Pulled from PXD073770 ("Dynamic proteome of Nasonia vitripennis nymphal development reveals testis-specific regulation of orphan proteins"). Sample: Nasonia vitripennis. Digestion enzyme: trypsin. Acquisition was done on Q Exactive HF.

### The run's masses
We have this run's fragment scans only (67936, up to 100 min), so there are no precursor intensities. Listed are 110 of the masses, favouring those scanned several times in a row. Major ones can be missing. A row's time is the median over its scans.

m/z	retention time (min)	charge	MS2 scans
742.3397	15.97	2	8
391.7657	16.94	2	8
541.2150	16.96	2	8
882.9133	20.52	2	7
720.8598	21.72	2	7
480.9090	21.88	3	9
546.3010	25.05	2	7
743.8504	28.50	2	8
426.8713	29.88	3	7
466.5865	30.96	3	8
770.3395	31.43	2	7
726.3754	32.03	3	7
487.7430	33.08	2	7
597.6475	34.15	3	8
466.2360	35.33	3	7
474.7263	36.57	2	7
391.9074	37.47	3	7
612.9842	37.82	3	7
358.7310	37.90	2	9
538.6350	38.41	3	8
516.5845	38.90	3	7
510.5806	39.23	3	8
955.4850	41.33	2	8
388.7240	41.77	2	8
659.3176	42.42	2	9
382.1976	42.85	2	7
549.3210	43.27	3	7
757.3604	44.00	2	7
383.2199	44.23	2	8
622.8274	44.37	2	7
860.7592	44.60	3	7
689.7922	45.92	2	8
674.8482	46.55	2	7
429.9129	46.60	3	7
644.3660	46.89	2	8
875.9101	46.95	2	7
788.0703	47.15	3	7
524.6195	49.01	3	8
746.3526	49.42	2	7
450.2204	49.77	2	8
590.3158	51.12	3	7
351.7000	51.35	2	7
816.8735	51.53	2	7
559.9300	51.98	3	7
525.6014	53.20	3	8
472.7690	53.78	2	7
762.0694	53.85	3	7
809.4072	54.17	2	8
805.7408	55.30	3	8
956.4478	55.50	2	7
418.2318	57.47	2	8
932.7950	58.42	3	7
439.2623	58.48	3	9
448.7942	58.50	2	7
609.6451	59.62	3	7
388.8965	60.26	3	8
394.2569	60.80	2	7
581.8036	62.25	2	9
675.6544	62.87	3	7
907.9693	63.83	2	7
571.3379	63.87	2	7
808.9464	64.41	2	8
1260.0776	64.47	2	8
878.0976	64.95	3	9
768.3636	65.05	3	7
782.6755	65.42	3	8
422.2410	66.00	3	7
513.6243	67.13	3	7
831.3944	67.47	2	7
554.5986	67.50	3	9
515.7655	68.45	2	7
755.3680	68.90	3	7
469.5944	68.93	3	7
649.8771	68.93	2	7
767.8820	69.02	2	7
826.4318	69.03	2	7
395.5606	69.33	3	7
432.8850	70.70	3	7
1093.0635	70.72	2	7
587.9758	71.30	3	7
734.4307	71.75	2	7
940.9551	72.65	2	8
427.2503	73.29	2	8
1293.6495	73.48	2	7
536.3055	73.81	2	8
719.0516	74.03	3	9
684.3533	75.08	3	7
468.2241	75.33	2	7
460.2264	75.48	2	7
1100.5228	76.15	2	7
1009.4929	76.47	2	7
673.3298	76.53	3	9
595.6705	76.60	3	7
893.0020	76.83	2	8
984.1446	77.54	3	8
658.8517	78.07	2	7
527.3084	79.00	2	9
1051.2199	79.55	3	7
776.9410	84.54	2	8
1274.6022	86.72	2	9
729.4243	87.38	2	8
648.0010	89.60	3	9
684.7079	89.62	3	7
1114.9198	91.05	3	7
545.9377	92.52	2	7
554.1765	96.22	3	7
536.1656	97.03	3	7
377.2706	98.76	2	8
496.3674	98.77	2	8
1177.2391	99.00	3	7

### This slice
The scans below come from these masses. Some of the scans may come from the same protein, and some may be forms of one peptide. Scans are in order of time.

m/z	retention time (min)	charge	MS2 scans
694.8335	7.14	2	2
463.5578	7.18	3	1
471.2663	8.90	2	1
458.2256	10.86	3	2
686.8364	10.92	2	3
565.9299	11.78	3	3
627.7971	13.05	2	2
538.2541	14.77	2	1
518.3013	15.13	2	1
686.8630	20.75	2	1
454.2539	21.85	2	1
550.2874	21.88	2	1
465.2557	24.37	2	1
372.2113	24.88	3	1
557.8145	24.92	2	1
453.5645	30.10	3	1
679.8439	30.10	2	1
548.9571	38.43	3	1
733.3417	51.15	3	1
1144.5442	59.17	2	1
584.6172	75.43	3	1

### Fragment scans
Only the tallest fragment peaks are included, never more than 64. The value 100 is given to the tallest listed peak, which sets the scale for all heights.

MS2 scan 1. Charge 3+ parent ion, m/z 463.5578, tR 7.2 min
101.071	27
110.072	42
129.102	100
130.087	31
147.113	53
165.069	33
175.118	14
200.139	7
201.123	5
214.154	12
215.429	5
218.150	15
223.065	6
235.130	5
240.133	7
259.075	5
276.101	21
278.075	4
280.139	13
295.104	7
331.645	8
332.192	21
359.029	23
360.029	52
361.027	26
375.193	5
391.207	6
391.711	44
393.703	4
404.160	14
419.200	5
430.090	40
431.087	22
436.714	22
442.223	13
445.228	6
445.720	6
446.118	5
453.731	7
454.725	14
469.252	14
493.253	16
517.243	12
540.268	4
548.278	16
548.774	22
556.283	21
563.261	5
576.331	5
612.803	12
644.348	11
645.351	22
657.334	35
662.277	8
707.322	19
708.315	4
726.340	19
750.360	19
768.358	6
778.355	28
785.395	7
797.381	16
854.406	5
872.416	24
Annotation: y1 (147.113) | y3 (332.192) | y4 (469.252) | y4²⁺ (235.130) | y5 (556.283) | y6 (657.334) | y7 (785.395) | y8 (872.416) | y8²⁺ (436.714) | y9²⁺ (493.253) | b2 (276.101) | b3 (404.160) | b4 (517.243) | y1-H2O (129.102) | y1-NH3 (130.087) | y7-NH3 (768.358) | y8-H2O (854.406) | y10-H2O²⁺ (548.278) | y10-NH3²⁺ (548.774) | y11-NH3²⁺ (612.803) | b2-NH3 (259.075) | precursor-CH4SO³⁺ (442.223) | imm. Q (101.071) | imm. H (110.072)
Suggested sequence: M[+15.9949]QQISQTSHGQK
How sure: very strong, 99%
Source protein: Eukaryotic translation initiation factor 3 subunit A (100116055, A0A7M7GFH7)

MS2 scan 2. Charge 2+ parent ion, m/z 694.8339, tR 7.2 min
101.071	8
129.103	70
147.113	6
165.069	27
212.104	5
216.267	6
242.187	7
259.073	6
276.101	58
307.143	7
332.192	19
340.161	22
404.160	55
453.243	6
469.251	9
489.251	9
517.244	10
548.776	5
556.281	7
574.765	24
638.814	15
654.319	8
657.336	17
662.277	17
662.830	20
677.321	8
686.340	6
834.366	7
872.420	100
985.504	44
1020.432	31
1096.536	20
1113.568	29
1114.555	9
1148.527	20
Same neutral mass as scan 1, in a different charge state and at about the same time. The peaks in common include that scan's b3, b4, y1, y3, y4, y5, y6 and y8.
Annotation: y1 (147.113) | y3 (332.192) | y4 (469.251) | y5 (556.281) | y6 (657.336) | y8 (872.420) | y9 (985.504) | y10 (1113.568) | b2 (276.101) | b3 (404.160) | b4 (517.244) | y1-H2O (129.103) | y10-NH3 (1096.536) | y10-NH3²⁺ (548.776) | b2-CH4SO (212.104) | b2-NH3 (259.073) | b3-CH4SO (340.161) | b4-CH4SO (453.243) | a4 (489.251) | precursor-CH4SO²⁺ (662.830) | imm. Q (101.071)
Suggested sequence: M[+15.9949]QQISQTSHGQK
How sure: very strong, 99%
Source protein: Eukaryotic translation initiation factor 3 subunit A (100116055, A0A7M7GFH7)
Another precursor seems to contribute: IKKGEATPEEC[+57.0215]K (2+), giving b2 (242.187) | y2 (307.143) | y5 (662.277) | y7 (834.366) | y9 (1020.432) | y10 (1148.527)

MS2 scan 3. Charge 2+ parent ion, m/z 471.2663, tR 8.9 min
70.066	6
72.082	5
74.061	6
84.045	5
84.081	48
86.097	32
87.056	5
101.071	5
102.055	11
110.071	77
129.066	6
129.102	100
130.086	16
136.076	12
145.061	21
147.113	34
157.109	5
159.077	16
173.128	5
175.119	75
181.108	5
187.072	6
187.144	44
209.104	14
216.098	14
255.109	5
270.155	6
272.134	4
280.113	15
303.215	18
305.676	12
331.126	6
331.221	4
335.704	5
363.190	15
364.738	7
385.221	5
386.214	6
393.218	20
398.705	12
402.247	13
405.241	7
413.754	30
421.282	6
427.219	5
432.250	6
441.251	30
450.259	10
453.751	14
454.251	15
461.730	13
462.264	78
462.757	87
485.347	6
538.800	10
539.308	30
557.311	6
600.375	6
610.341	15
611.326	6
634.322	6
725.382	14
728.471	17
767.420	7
Annotation: y1 (175.119) | y2 (331.221) | y4 (557.311) | y5²⁺ (335.704) | y6²⁺ (413.754) | b2 (272.134) | b3 (385.221) | b5 (611.326) | b6 (767.420) | y1-H2O (157.109) | y4-H2O (539.308) | y4-H2O²⁺ (270.155) | y6-NH3²⁺ (405.241) | b2-NH3 (255.109) | precursor-H2O²⁺ (462.264) | precursor-NH3²⁺ (462.757) | imm. P (70.066) | imm. E-H2O (84.045) | imm. L/I (86.097) | imm. E (102.055)
Suggested sequence: DRLPERR
How sure: strong, 95%
Source protein: Eukaryotic translation initiation factor 3 subunit A (100116055, A0A7M7GFH7)

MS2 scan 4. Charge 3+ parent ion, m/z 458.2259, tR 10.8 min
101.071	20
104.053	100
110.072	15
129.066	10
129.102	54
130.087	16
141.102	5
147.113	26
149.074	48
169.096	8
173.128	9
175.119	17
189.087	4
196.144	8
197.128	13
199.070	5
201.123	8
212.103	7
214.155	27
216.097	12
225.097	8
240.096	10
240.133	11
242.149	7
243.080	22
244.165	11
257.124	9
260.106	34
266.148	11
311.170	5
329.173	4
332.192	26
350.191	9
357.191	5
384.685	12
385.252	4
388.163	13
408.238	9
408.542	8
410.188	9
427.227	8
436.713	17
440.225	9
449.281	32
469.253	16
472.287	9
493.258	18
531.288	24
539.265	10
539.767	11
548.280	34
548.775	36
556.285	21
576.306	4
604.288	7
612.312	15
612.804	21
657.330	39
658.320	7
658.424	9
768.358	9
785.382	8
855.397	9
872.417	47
Compared with scan 1, the neutral mass is about 16.00 Da lighter. Recurring here: that scan's y3, y4, y5, y6, y7, y8, y8²⁺ and y9²⁺. Moved by the same mass: that scan's b2 to 260.106, b3 to 388.163.
Annotation: y1 (147.113) | y3 (332.192) | y4 (469.253) | y5 (556.285) | y6 (657.330) | y6²⁺ (329.173) | y7 (785.382) | y8 (872.417) | y8²⁺ (436.713) | y9²⁺ (493.258) | b2 (260.106) | b3 (388.163) | y1-H2O (129.102) | y1-NH3 (130.087) | y5-NH3 (539.265) | y7-NH3 (768.358) | y7-NH3²⁺ (384.685) | y8-NH3 (855.397) | y10-H2O²⁺ (548.280) | y10-NH3²⁺ (548.775) | y11-H2O²⁺ (612.312) | y11-NH3²⁺ (612.804) | b2-NH3 (243.080) | IS-CO internal (173.128) | TS internal (189.087) | IS internal (201.123) | QI-CO internal (214.155) | SQ internal (216.097) | SH internal (225.097) | QI internal (242.149) | QQ internal (257.124) | imm. Q (101.071) | imm. M (104.053) | imm. H (110.072)
Suggested sequence: MQQISQTSHGQK
How sure: very strong, 99%
Source protein: Eukaryotic translation initiation factor 3 subunit A (100116055, A0A7M7GFH7)

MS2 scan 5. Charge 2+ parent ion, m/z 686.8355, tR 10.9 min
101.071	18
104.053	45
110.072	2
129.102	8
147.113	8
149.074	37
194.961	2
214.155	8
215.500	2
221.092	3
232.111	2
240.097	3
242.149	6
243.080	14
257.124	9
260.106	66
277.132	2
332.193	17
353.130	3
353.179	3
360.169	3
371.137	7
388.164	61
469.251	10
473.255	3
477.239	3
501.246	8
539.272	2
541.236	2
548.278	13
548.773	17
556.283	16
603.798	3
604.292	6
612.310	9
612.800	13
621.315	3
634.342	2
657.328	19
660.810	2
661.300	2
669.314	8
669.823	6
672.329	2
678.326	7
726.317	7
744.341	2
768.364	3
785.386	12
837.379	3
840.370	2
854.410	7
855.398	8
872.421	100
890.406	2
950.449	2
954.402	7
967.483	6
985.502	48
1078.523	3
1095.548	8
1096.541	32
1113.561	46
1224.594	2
The same neutral mass as scan 4, in a different charge state and at about the same time. Shared peaks include scan 4's b3, y1, y3, y4, y5, y6, y7 and y8.
Annotation: y1 (147.113) | y3 (332.193) | y4 (469.251) | y5 (556.283) | y6 (657.328) | y7 (785.386) | y8 (872.421) | y9 (985.502) | y10 (1113.561) | y11²⁺ (621.315) | b2 (260.106) | b3 (388.164) | b4 (501.246) | y1-H2O (129.102) | y7-NH3 (768.364) | y8-H2O (854.410) | y8-NH3 (855.398) | y10-H2O (1095.548) | y10-NH3 (1096.541) | y10-H2O²⁺ (548.278) | y10-NH3²⁺ (548.773) | y11-NH3 (1224.594) | y11-H2O²⁺ (612.310) | y11-NH3²⁺ (612.800) | b2-NH3 (243.080) | b3-NH3 (371.137) | b10-NH3²⁺ (541.236) | a2 (232.111) | a3 (360.169) | a4 (473.255) | precursor-NH3²⁺ (678.326) | QI-CO internal (214.155) | QI internal (242.149) | QQ internal (257.124) | imm. Q (101.071) | imm. M (104.053) | imm. H (110.072)
Suggested sequence: MQQISQTSHGQK
How sure: very strong, 99%
Source protein: Eukaryotic translation initiation factor 3 subunit A (100116055, A0A7M7GFH7)

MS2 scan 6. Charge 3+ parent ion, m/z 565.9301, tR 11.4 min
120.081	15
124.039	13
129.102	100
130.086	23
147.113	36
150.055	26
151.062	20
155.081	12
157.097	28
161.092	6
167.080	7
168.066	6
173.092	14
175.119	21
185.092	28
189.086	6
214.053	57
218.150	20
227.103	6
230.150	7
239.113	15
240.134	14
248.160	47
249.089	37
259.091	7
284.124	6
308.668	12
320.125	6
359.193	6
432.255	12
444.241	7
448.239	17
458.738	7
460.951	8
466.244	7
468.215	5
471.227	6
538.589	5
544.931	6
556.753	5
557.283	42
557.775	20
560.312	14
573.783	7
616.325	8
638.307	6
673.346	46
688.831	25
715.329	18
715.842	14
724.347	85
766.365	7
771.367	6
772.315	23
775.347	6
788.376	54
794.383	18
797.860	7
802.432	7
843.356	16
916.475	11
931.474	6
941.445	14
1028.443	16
Annotation: no ion series assigned
Suggested sequence: no reliable match

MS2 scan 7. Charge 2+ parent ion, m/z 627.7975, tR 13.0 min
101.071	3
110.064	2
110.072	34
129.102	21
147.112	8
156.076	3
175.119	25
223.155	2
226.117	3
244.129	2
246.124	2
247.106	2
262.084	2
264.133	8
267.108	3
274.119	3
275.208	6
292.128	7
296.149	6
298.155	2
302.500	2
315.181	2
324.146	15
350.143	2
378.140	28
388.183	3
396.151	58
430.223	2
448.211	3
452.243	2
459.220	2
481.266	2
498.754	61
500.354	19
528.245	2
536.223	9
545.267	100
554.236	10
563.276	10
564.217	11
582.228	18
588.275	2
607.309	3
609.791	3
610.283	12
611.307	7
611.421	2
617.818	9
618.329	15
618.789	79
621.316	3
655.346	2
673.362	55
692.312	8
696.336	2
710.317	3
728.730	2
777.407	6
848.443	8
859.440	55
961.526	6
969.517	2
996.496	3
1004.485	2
Annotation: y1 (175.119) | y4 (448.211) | y5 (545.267) | y6 (673.362) | y7 (859.440) | y7²⁺ (430.223) | y8 (996.496) | y8²⁺ (498.754) | y9²⁺ (563.276) | b3 (396.151) | b4 (582.228) | b5 (710.317) | y5-NH3 (528.245) | y5-H2O²⁺ (264.133) | y6-H2O (655.346) | b3-H2O (378.140) | b4-H2O (564.217) | b5-H2O (692.312) | a4 (554.236) | precursor-H2O²⁺ (618.789) | EH internal (267.108) | HW-CO internal (296.149) | WK internal (315.181) | HW internal (324.146) | imm. H (110.072)
Suggested sequence: EEHWKPSGER
How sure: very strong, 99%
Source protein: Eukaryotic translation initiation factor 3 subunit A (100116055, A0A7M7GFH7)

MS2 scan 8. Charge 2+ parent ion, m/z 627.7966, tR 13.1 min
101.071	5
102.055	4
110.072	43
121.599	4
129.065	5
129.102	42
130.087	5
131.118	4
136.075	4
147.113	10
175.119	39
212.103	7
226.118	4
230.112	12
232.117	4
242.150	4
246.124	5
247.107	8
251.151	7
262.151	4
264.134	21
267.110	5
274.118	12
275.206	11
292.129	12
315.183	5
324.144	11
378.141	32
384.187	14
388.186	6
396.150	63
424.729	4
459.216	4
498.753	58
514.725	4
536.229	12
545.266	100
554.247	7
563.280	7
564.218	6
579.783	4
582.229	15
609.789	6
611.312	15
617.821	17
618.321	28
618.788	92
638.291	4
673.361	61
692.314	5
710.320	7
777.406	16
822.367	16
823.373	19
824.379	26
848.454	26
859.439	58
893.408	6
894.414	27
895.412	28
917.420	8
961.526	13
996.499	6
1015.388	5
Same precursor as scan 7 and at about the same time. Recurring here: that scan's b5, y1, y5, y6, y7, y8, y8²⁺ and y9²⁺.
Annotation: y1 (175.119) | y5 (545.266) | y6 (673.361) | y7 (859.439) | y8 (996.499) | y8²⁺ (498.753) | y9²⁺ (563.280) | b3 (396.150) | b4 (582.229) | b5 (710.320) | b7 (894.414) | y5-H2O²⁺ (264.134) | b3-H2O (378.141) | b4-H2O (564.218) | b5-H2O (692.314) | a1 (102.055) | precursor-H2O²⁺ (618.788) | EH internal (267.110) | WK internal (315.183) | HW internal (324.144) | imm. H (110.072) | b7+i (895.412)
Suggested sequence: EEHWKPSGER
How sure: very strong, 99%
Source protein: Eukaryotic translation initiation factor 3 subunit A (100116055, A0A7M7GFH7)

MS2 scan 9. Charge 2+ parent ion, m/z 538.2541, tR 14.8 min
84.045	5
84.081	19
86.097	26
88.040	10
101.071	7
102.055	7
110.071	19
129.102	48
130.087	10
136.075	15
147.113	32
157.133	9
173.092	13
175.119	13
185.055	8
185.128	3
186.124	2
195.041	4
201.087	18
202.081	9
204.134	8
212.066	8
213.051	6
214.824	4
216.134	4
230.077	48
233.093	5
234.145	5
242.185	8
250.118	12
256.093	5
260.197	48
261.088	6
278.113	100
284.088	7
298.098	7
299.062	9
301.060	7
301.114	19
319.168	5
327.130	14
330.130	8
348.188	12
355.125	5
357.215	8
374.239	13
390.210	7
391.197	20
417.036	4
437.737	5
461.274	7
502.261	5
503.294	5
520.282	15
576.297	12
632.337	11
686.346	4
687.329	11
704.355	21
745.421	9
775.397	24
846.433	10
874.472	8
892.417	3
Annotation: y1 (147.113) | y2 (234.145) | y3 (348.188) | y4 (461.274) | y5 (576.297) | y6 (704.355) | y7 (775.397) | y8 (846.433) | b2 (230.077) | b3 (301.114) | y1-H2O (129.102) | y1-NH3 (130.087) | y2-H2O (216.134) | y6-H2O (686.346) | y6-NH3 (687.329) | b2-H2O (212.066) | b2-NH3 (213.051) | b3-NH3 (284.088) | b4-NH3 (355.125) | a1 (88.040) | a2 (202.081) | imm. Q-NH3 (84.045) | imm. K-NH3 (84.081) | imm. L/I (86.097) | imm. Q (101.071)
Suggested sequence: DNAAQDINSK
How sure: very strong, 99%
Source protein: Eukaryotic translation initiation factor 3 subunit A (100116055, A0A7M7GFH7)

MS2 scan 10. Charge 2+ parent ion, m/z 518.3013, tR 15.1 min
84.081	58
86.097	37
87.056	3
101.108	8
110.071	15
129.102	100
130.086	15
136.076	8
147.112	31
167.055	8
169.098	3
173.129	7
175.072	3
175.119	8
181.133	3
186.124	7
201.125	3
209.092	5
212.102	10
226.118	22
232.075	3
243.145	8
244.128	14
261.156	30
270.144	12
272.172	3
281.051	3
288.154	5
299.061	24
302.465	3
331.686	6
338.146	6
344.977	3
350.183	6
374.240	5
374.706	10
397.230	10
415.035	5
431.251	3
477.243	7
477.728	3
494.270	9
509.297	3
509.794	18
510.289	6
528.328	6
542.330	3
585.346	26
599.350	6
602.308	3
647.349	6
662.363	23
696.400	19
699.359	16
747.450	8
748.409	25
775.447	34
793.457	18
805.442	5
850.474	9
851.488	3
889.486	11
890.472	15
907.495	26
Annotation: y1 (147.112) | y2 (261.156) | y3 (374.240) | y5 (542.330) | y6 (599.350) | y7 (696.400) | y8 (793.457) | y8²⁺ (397.230) | y9 (850.474) | y10 (907.495) | b2 (186.124) | b3 (243.145) | b6 (494.270) | b8 (662.363) | b8²⁺ (331.686) | b9 (775.447) | b10 (889.486) | y1-H2O (129.102) | y1-NH3 (130.086) | y2-NH3 (244.128) | y10-NH3 (890.472) | b2-NH3 (169.098) | b3-NH3 (226.118) | b6-NH3 (477.243) | a1 (101.108) | a9 (747.450) | precursor-H2O²⁺ (509.297) | precursor-NH3²⁺ (509.794) | GGP internal (212.102) | imm. K-NH3 (84.081) | imm. L/I (86.097) | imm. N (87.056)
Suggested sequence: KGGPPGPALNK
How sure: very strong, 99%
Source protein: Eukaryotic translation initiation factor 3 subunit A (100116055, A0A7M7GFH7)
Another precursor seems to contribute: SSIYGGAKPR (2+), giving b2 (175.072) | y1 (175.119) | y2 (272.172) | b3 (288.154) | y5 (528.328) | y6 (585.346) | y7 (748.409)

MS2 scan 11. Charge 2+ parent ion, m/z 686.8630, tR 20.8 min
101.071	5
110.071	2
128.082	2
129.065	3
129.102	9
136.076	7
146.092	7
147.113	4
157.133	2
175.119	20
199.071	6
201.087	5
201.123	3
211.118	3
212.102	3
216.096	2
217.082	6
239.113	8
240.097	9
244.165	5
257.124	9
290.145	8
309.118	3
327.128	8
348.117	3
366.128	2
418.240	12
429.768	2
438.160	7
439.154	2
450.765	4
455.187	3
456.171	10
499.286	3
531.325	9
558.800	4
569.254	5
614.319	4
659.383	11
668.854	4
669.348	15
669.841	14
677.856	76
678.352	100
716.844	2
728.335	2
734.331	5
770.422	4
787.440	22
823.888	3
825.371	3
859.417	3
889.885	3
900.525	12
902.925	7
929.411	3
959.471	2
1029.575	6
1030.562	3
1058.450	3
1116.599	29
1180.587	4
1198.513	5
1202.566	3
Annotation: y1 (175.119) | y2 (290.145) | y3 (418.240) | y4 (531.325) | y5 (659.383) | y6 (787.440) | y7 (900.525) | y7²⁺ (450.765) | y8 (1029.575) | y9 (1116.599) | y9²⁺ (558.800) | b2 (257.124) | y6-NH3 (770.422) | y10-NH3²⁺ (614.319) | b2-H2O (239.113) | b2-NH3 (240.097) | b3-NH3 (327.128) | b4-H2O (455.187) | b4-NH3 (456.171) | b5-NH3 (569.254) | b7-NH3 (825.371) | b10-H2O (1180.587) | a1 (101.071) | precursor-H2O²⁺ (677.856) | precursor-NH3²⁺ (678.352) | SE-H2O internal (199.071) | QS internal (216.096) | SE internal (217.082)
Suggested sequence: QQSEIQQIKDR
How sure: very strong, 99%
Source protein: Eukaryotic translation initiation factor 3 subunit A (100116055, A0A7M7GFH7)

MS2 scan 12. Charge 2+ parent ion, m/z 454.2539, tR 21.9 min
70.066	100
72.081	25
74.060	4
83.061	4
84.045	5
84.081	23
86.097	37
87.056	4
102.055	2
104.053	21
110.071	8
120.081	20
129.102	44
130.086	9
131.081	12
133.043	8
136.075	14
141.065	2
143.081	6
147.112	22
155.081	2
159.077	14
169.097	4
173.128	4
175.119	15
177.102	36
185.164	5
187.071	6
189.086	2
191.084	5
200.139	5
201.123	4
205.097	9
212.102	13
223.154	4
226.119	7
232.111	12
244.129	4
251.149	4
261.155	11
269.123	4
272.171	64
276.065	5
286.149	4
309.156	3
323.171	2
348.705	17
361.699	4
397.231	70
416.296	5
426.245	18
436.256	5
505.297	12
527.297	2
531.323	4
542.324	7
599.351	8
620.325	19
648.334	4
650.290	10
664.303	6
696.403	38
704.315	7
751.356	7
Compared with scan 10, the neutral mass is about 128.09 Da lighter. Recurring here: scan 10's y1, y2, y5, y6, y7 and y8²⁺.
Annotation: y1 (147.112) | y2 (261.155) | y5 (542.324) | y6 (599.351) | y7 (696.403) | y7²⁺ (348.705) | y8²⁺ (397.231) | b3 (212.102) | b4 (309.156) | y1-H2O (129.102) | y1-NH3 (130.086) | y2-NH3 (244.129) | a2 (87.056) | GP internal (155.081) | PA internal (169.097) | GPA internal (226.119) | PGPA internal (323.171) | PGPAL internal (436.256) | imm. P (70.066) | imm. K-NH3 (84.081) | imm. L/I (86.097)
Suggested sequence: GGPPGPALNK
How sure: very strong, 99%
Source protein: Eukaryotic translation initiation factor 3 subunit A (100116055, A0A7M7GFH7)

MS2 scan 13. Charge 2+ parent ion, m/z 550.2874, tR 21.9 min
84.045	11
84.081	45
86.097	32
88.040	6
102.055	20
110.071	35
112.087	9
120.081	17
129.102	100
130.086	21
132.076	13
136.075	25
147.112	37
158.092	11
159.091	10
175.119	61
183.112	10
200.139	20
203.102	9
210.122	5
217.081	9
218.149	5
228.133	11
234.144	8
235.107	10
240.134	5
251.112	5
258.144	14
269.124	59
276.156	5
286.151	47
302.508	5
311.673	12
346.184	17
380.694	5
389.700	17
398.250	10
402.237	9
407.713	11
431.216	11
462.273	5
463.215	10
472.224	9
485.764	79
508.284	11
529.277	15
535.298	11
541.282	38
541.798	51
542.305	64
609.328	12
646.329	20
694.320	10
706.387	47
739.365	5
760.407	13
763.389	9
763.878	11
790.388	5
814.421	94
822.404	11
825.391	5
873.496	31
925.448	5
Annotation: y1 (175.119) | y5 (646.329) | y7 (814.421) | y7²⁺ (407.713) | y8²⁺ (485.764) | b2 (286.151) | b7 (739.365) | b8 (925.448) | y1-NH3 (158.092) | b2-NH3 (269.124) | a1 (102.055) | precursor-H2O²⁺ (541.282) | imm. E-H2O (84.045) | imm. R-NH3 (112.087) | imm. W (159.091)
Suggested sequence: ERPAPTSWR
How sure: very strong, 99%
Source protein: Eukaryotic translation initiation factor 3 subunit A (100116055, A0A7M7GFH7)

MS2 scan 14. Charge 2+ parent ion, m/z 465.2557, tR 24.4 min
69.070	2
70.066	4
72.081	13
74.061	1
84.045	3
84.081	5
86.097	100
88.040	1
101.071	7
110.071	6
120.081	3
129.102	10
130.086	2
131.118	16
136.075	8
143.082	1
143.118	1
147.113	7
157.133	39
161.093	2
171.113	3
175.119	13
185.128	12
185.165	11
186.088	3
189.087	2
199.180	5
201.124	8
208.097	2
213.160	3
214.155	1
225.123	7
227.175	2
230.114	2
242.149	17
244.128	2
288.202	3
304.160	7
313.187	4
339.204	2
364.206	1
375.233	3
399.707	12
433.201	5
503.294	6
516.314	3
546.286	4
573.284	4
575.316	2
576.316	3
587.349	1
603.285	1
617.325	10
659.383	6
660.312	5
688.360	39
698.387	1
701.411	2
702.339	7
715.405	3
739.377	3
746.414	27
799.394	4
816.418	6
Annotation: y1 (175.119) | y2 (304.160) | y3 (433.201) | y4 (546.286) | y5 (617.325) | y6 (688.360) | y7 (816.418) | b2 (242.149) | b3 (313.187) | y7-NH3 (799.394) | y7-H2O²⁺ (399.707) | b2-NH3 (225.123) | a2 (214.155) | AA internal (143.082) | imm. E-H2O (84.045) | imm. L/I (86.097) | imm. Q (101.071)
Suggested sequence: IQAAIEER
How sure: very strong, 99%
Source protein: Eukaryotic translation initiation factor 3 subunit A (100116055, A0A7M7GFH7)
Another precursor seems to contribute: AISGVQTVR (2+), giving b2 (185.128) | y3 (375.233) | y4 (503.294) | y6 (659.383) | y7 (746.414)

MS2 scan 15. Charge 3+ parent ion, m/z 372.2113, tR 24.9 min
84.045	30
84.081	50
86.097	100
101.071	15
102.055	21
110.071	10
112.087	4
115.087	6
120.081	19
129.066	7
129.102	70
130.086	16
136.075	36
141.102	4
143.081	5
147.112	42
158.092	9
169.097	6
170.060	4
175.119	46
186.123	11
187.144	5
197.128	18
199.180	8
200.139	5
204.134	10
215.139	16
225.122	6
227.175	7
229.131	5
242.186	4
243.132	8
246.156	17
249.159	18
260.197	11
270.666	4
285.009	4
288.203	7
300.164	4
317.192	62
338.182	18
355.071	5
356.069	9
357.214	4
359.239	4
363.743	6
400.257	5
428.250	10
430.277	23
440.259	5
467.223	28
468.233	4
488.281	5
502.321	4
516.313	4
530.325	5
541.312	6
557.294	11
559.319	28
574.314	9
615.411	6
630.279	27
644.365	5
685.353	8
Annotation: y1 (175.119) | y2 (246.156) | y3 (317.192) | y4 (430.277) | b2 (242.186) | b3 (357.214) | b4 (428.250) | b5 (557.294) | b6 (685.353) | y1-NH3 (158.092) | y2-NH3 (229.131) | y3-NH3 (300.164) | y5-NH3 (541.312) | a4 (400.257) | imm. E-H2O (84.045) | imm. K-NH3 (84.081) | imm. L/I (86.097) | imm. Q (101.071) | imm. E (102.055) | imm. R-NH3 (112.087)
Suggested sequence: KLDAEQIAAR
How sure: very strong, 99%
Source protein: Eukaryotic translation initiation factor 3 subunit A (100116055, A0A7M7GFH7)

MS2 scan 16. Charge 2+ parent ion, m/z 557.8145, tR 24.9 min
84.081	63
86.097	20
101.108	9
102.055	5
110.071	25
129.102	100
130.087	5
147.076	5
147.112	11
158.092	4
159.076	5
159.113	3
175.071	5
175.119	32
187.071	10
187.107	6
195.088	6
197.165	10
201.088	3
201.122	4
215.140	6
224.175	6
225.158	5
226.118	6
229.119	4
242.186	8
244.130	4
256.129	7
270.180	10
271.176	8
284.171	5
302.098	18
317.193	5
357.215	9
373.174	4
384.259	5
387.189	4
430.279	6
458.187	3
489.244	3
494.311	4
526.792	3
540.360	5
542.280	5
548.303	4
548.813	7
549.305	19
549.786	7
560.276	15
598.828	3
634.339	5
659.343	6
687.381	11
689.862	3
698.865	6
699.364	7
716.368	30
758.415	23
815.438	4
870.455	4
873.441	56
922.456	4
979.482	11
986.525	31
The same neutral mass as scan 15, at another charge and at about the same time. Recurring here: scan 15's b2, b3, y1, y3 and y4.
Annotation: y1 (175.119) | y3 (317.193) | y4 (430.279) | y6 (687.381) | y7 (758.415) | y8 (873.441) | y9 (986.525) | b2 (242.186) | b3 (357.215) | y1-NH3 (158.092) | b2-H2O (224.175) | b2-NH3 (225.158) | a1 (101.108) | precursor-H2O²⁺ (548.813) | precursor-NH3²⁺ (549.305) | imm. K-NH3 (84.081) | imm. L/I (86.097) | imm. E (102.055)
Suggested sequence: KLDAEQIAAR
How sure: very strong, 99%
Source protein: Eukaryotic translation initiation factor 3 subunit A (100116055, A0A7M7GFH7)

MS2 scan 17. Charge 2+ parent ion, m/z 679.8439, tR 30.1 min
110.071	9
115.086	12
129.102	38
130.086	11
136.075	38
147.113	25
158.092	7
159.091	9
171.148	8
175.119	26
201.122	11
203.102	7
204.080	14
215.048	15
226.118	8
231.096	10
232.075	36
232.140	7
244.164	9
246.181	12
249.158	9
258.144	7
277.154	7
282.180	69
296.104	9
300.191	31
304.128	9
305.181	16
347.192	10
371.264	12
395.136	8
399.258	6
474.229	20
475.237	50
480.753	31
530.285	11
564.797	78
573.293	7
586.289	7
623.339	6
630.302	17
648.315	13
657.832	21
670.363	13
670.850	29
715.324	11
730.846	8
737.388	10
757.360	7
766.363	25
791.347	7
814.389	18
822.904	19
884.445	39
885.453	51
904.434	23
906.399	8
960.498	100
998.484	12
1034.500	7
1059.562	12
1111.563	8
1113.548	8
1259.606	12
Annotation: y1 (175.119) | y3 (475.237) | y7 (885.453) | y9²⁺ (564.797) | b2 (231.096) | b4 (474.229) | b8 (884.445) | b9 (998.484) | y1-NH3 (158.092) | y9-NH3 (1111.563) | a2 (203.102) | imm. W (159.091)
Suggested sequence: TESRPVVDNWR
How sure: very strong, 99%
Source protein: Eukaryotic translation initiation factor 3 subunit A (100116055, A0A7M7GFH7)
Another precursor seems to contribute: AC[+57.0215]YLASNPQKEESVDAEK (3+), giving y1 (147.113) | b2 (232.075) | y3 (347.192) | b3 (395.136) | y6 (648.315) | y8 (906.399) | y9 (1034.500) | y11 (1259.606)

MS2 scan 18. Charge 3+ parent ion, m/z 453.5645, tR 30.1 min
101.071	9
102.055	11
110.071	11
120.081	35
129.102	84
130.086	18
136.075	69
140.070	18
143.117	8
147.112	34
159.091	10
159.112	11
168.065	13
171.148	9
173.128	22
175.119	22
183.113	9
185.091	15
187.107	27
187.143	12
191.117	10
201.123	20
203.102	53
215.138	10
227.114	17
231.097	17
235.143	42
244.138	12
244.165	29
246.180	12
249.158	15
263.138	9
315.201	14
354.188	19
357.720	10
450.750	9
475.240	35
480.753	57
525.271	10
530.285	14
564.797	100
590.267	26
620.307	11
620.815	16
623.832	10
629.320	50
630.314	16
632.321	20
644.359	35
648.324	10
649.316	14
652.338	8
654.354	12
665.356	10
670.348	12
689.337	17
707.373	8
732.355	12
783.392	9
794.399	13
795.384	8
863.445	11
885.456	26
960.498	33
The same neutral mass as scan 17, at another charge and at about the same time. Recurring here: scan 17's b2, y1, y3, y7 and y9²⁺.
Annotation: y1 (175.119) | y3 (475.240) | y4 (590.267) | y5 (689.337) | y7 (885.456) | y9²⁺ (564.797) | y10²⁺ (629.320) | b2 (231.097) | b6 (670.348) | y10-H2O²⁺ (620.307) | b6-H2O (652.338) | a2 (203.102) | imm. E (102.055) | imm. W (159.091)
Suggested sequence: TESRPVVDNWR
How sure: very strong, 99%
Source protein: Eukaryotic translation initiation factor 3 subunit A (100116055, A0A7M7GFH7)

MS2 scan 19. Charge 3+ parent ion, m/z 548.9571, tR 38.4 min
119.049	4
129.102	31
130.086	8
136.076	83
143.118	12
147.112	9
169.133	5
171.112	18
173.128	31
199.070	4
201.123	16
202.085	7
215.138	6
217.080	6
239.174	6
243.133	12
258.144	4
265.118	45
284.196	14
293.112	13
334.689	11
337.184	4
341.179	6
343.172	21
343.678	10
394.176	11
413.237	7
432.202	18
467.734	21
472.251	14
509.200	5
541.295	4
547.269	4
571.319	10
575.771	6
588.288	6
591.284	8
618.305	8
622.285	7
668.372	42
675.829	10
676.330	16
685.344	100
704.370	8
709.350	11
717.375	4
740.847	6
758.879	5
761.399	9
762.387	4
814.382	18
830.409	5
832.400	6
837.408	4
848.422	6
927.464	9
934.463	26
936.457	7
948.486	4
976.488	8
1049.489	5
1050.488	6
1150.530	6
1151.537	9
Annotation: y1 (147.112) | y5 (547.269) | y6 (618.305) | y7 (717.375) | y8 (832.400) | y13²⁺ (758.879) | y1-H2O (129.102) | y1-NH3 (130.086) | y2-H2O (258.144) | y8-H2O (814.382)
Suggested sequence: KLQWEKDVAEAAEK
How sure: strong, 90%
Source protein: Eukaryotic translation initiation factor 3 subunit A (100116055, A0A7M7GFH7)
Another precursor seems to contribute: YESLTDPSKLDSC[+57.0215]K (3+), giving b2 (293.112) | y3 (394.176) | y4 (509.200) | y5 (622.285) | y7 (837.408) | y8 (934.463) | y9 (1049.489) | y10 (1150.530)

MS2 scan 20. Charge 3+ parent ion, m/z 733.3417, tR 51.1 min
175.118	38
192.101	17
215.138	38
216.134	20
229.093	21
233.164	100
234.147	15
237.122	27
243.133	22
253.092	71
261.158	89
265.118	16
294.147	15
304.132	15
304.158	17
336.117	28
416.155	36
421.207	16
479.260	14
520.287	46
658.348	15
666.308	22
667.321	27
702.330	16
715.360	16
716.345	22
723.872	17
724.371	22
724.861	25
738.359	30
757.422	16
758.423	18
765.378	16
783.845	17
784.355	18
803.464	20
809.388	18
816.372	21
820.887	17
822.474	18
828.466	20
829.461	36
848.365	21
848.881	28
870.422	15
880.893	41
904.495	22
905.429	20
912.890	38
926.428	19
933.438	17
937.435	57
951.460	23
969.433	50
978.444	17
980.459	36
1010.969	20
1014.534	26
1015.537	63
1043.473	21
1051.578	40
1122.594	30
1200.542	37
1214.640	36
Annotation: y1 (175.118) | y2 (304.158) | y12²⁺ (783.845) | y13²⁺ (848.365) | y14²⁺ (912.890) | y15²⁺ (969.433) | b2 (261.158) | y8-CH4SO (933.438) | y13-CH4SO²⁺ (816.372) | y14-CH4SO²⁺ (880.893) | y15-CH4SO²⁺ (937.435) | a2 (233.164)
Suggested sequence: IFLEEYDKYAAM[+15.9949]M[+15.9949]KEER
How sure: strong, 90%
Source protein: Eukaryotic translation initiation factor 3 subunit A (100116055, A0A7M7GFH7)

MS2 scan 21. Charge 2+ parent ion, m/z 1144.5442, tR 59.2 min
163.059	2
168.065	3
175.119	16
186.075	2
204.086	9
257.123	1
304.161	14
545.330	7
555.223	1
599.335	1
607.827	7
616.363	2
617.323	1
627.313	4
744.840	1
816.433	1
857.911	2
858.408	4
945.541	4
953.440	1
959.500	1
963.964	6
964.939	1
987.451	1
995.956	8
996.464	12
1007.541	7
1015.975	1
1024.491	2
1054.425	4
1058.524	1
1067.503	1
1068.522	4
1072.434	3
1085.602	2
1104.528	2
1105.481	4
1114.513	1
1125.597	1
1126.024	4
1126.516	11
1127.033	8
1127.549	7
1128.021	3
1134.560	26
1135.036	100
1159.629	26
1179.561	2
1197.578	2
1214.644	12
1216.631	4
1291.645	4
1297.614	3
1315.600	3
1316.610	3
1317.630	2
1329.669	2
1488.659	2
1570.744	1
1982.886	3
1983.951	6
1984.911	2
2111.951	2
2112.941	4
Annotation: y1 (175.119) | y2 (304.161) | y5 (617.323) | y9 (1085.602) | y10 (1214.644) | y10²⁺ (607.827) | y11 (1329.669) | y14²⁺ (857.911) | b2 (257.123) | b8 (1072.434) | b16 (1982.886) | b17 (2111.951) | b4-NH3 (555.223) | b8-H2O (1054.425) | precursor-NH3²⁺ (1135.036) | y14²⁺+i (858.408) | b17+i (2112.941)
Suggested sequence: QQWEQQEDERIQAAIEER picked at isotope +2
How sure: very strong, 98%
Source protein: Eukaryotic translation initiation factor 3 subunit A (100116055, A0A7M7GFH7)

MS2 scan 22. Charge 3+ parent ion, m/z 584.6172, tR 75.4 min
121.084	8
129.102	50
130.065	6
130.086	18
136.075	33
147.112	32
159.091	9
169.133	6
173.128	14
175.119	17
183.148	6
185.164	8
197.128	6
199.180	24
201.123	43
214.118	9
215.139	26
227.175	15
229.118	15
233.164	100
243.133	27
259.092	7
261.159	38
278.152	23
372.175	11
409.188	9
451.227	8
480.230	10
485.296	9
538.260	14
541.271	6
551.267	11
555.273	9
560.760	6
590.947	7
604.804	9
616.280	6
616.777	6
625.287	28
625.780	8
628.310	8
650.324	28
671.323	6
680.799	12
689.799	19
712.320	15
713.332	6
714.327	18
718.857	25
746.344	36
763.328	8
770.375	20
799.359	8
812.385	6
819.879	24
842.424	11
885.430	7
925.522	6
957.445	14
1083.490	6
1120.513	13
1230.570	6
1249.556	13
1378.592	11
Against scan 20, this peptide measures about 446.17 Da lighter. Shared peaks include scan 20's b2. Shifted by that mass, divided by the ion's charge: that scan's y12²⁺ to 560.760 (y9²⁺ here), y13²⁺ to 625.287 (y10²⁺ here), y14²⁺ to 689.799 (y11²⁺ here), y15²⁺ to 746.344 (y12²⁺ here).
Annotation: y1 (147.112) | y2 (278.152) | y3 (409.188) | y4 (480.230) | y5 (551.267) | y6 (714.327) | y7 (842.424) | y8 (957.445) | y9 (1120.513) | y9²⁺ (560.760) | y10 (1249.556) | y10²⁺ (625.287) | y11 (1378.592) | y11²⁺ (689.799) | y12²⁺ (746.344) | y13²⁺ (819.879) | b2 (261.159) | y1-H2O (129.102) | y1-NH3 (130.086) | y10-H2O²⁺ (616.280) | y11-H2O²⁺ (680.799) | a2 (233.164) | LE-CO internal (215.139) | LE internal (243.133) | EE internal (259.092) | LEE internal (372.175) | imm. Y (136.075) | y10-H2O²⁺+i (616.777)
Suggested sequence: IFLEEYDKYAAMMK
How sure: very strong, 99%
Source protein: Eukaryotic translation initiation factor 3 subunit A (100116055, A0A7M7GFH7)

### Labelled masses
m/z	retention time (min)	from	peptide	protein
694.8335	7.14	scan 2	M[+15.9949]QQISQTSHGQK	Eukaryotic translation initiation factor 3 subunit A (A0A7M7GFH7)
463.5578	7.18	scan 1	M[+15.9949]QQISQTSHGQK	Eukaryotic translation initiation factor 3 subunit A (A0A7M7GFH7)
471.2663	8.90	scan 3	DRLPERR	Eukaryotic translation initiation factor 3 subunit A (A0A7M7GFH7)
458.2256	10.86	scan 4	MQQISQTSHGQK	Eukaryotic translation initiation factor 3 subunit A (A0A7M7GFH7)
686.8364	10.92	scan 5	MQQISQTSHGQK	Eukaryotic translation initiation factor 3 subunit A (A0A7M7GFH7)
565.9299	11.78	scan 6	unlabelled	-
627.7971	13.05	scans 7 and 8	EEHWKPSGER	Eukaryotic translation initiation factor 3 subunit A (A0A7M7GFH7)
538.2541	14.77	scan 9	DNAAQDINSK	Eukaryotic translation initiation factor 3 subunit A (A0A7M7GFH7)
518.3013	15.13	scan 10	KGGPPGPALNK	Eukaryotic translation initiation factor 3 subunit A (A0A7M7GFH7)
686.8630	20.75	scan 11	QQSEIQQIKDR	Eukaryotic translation initiation factor 3 subunit A (A0A7M7GFH7)
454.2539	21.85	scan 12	GGPPGPALNK	Eukaryotic translation initiation factor 3 subunit A (A0A7M7GFH7)
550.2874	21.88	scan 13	ERPAPTSWR	Eukaryotic translation initiation factor 3 subunit A (A0A7M7GFH7)
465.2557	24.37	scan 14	IQAAIEER	Eukaryotic translation initiation factor 3 subunit A (A0A7M7GFH7)
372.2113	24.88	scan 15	KLDAEQIAAR	Eukaryotic translation initiation factor 3 subunit A (A0A7M7GFH7)
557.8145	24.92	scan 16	KLDAEQIAAR	Eukaryotic translation initiation factor 3 subunit A (A0A7M7GFH7)
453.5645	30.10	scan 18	TESRPVVDNWR	Eukaryotic translation initiation factor 3 subunit A (A0A7M7GFH7)
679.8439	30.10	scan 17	TESRPVVDNWR	Eukaryotic translation initiation factor 3 subunit A (A0A7M7GFH7)
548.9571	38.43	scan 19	KLQWEKDVAEAAEK	Eukaryotic translation initiation factor 3 subunit A (A0A7M7GFH7)
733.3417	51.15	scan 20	IFLEEYDKYAAM[+15.9949]M[+15.9949]KEER	Eukaryotic translation initiation factor 3 subunit A (A0A7M7GFH7)
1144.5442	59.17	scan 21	QQWEQQEDERIQAAIEER picked at isotope +2	Eukaryotic translation initiation factor 3 subunit A (A0A7M7GFH7)
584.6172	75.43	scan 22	IFLEEYDKYAAMMK	Eukaryotic translation initiation factor 3 subunit A (A0A7M7GFH7)

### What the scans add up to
- Scans 1, 2, 3, 4, 5, 7, 8, 9, 10, 11, 12, 13, 14, 15, 16, 17, 18, 19, 20, 21 and 22: 15 peptides of Eukaryotic translation initiation factor 3 subunit A (100116055, A0A7M7GFH7). These scans cover residues 624-634, 640-651, 663-672, 723-740, 771-787, 803-816, 891-910, 935-944, 1016-1033 and 1055-1064 of its 1083 residues.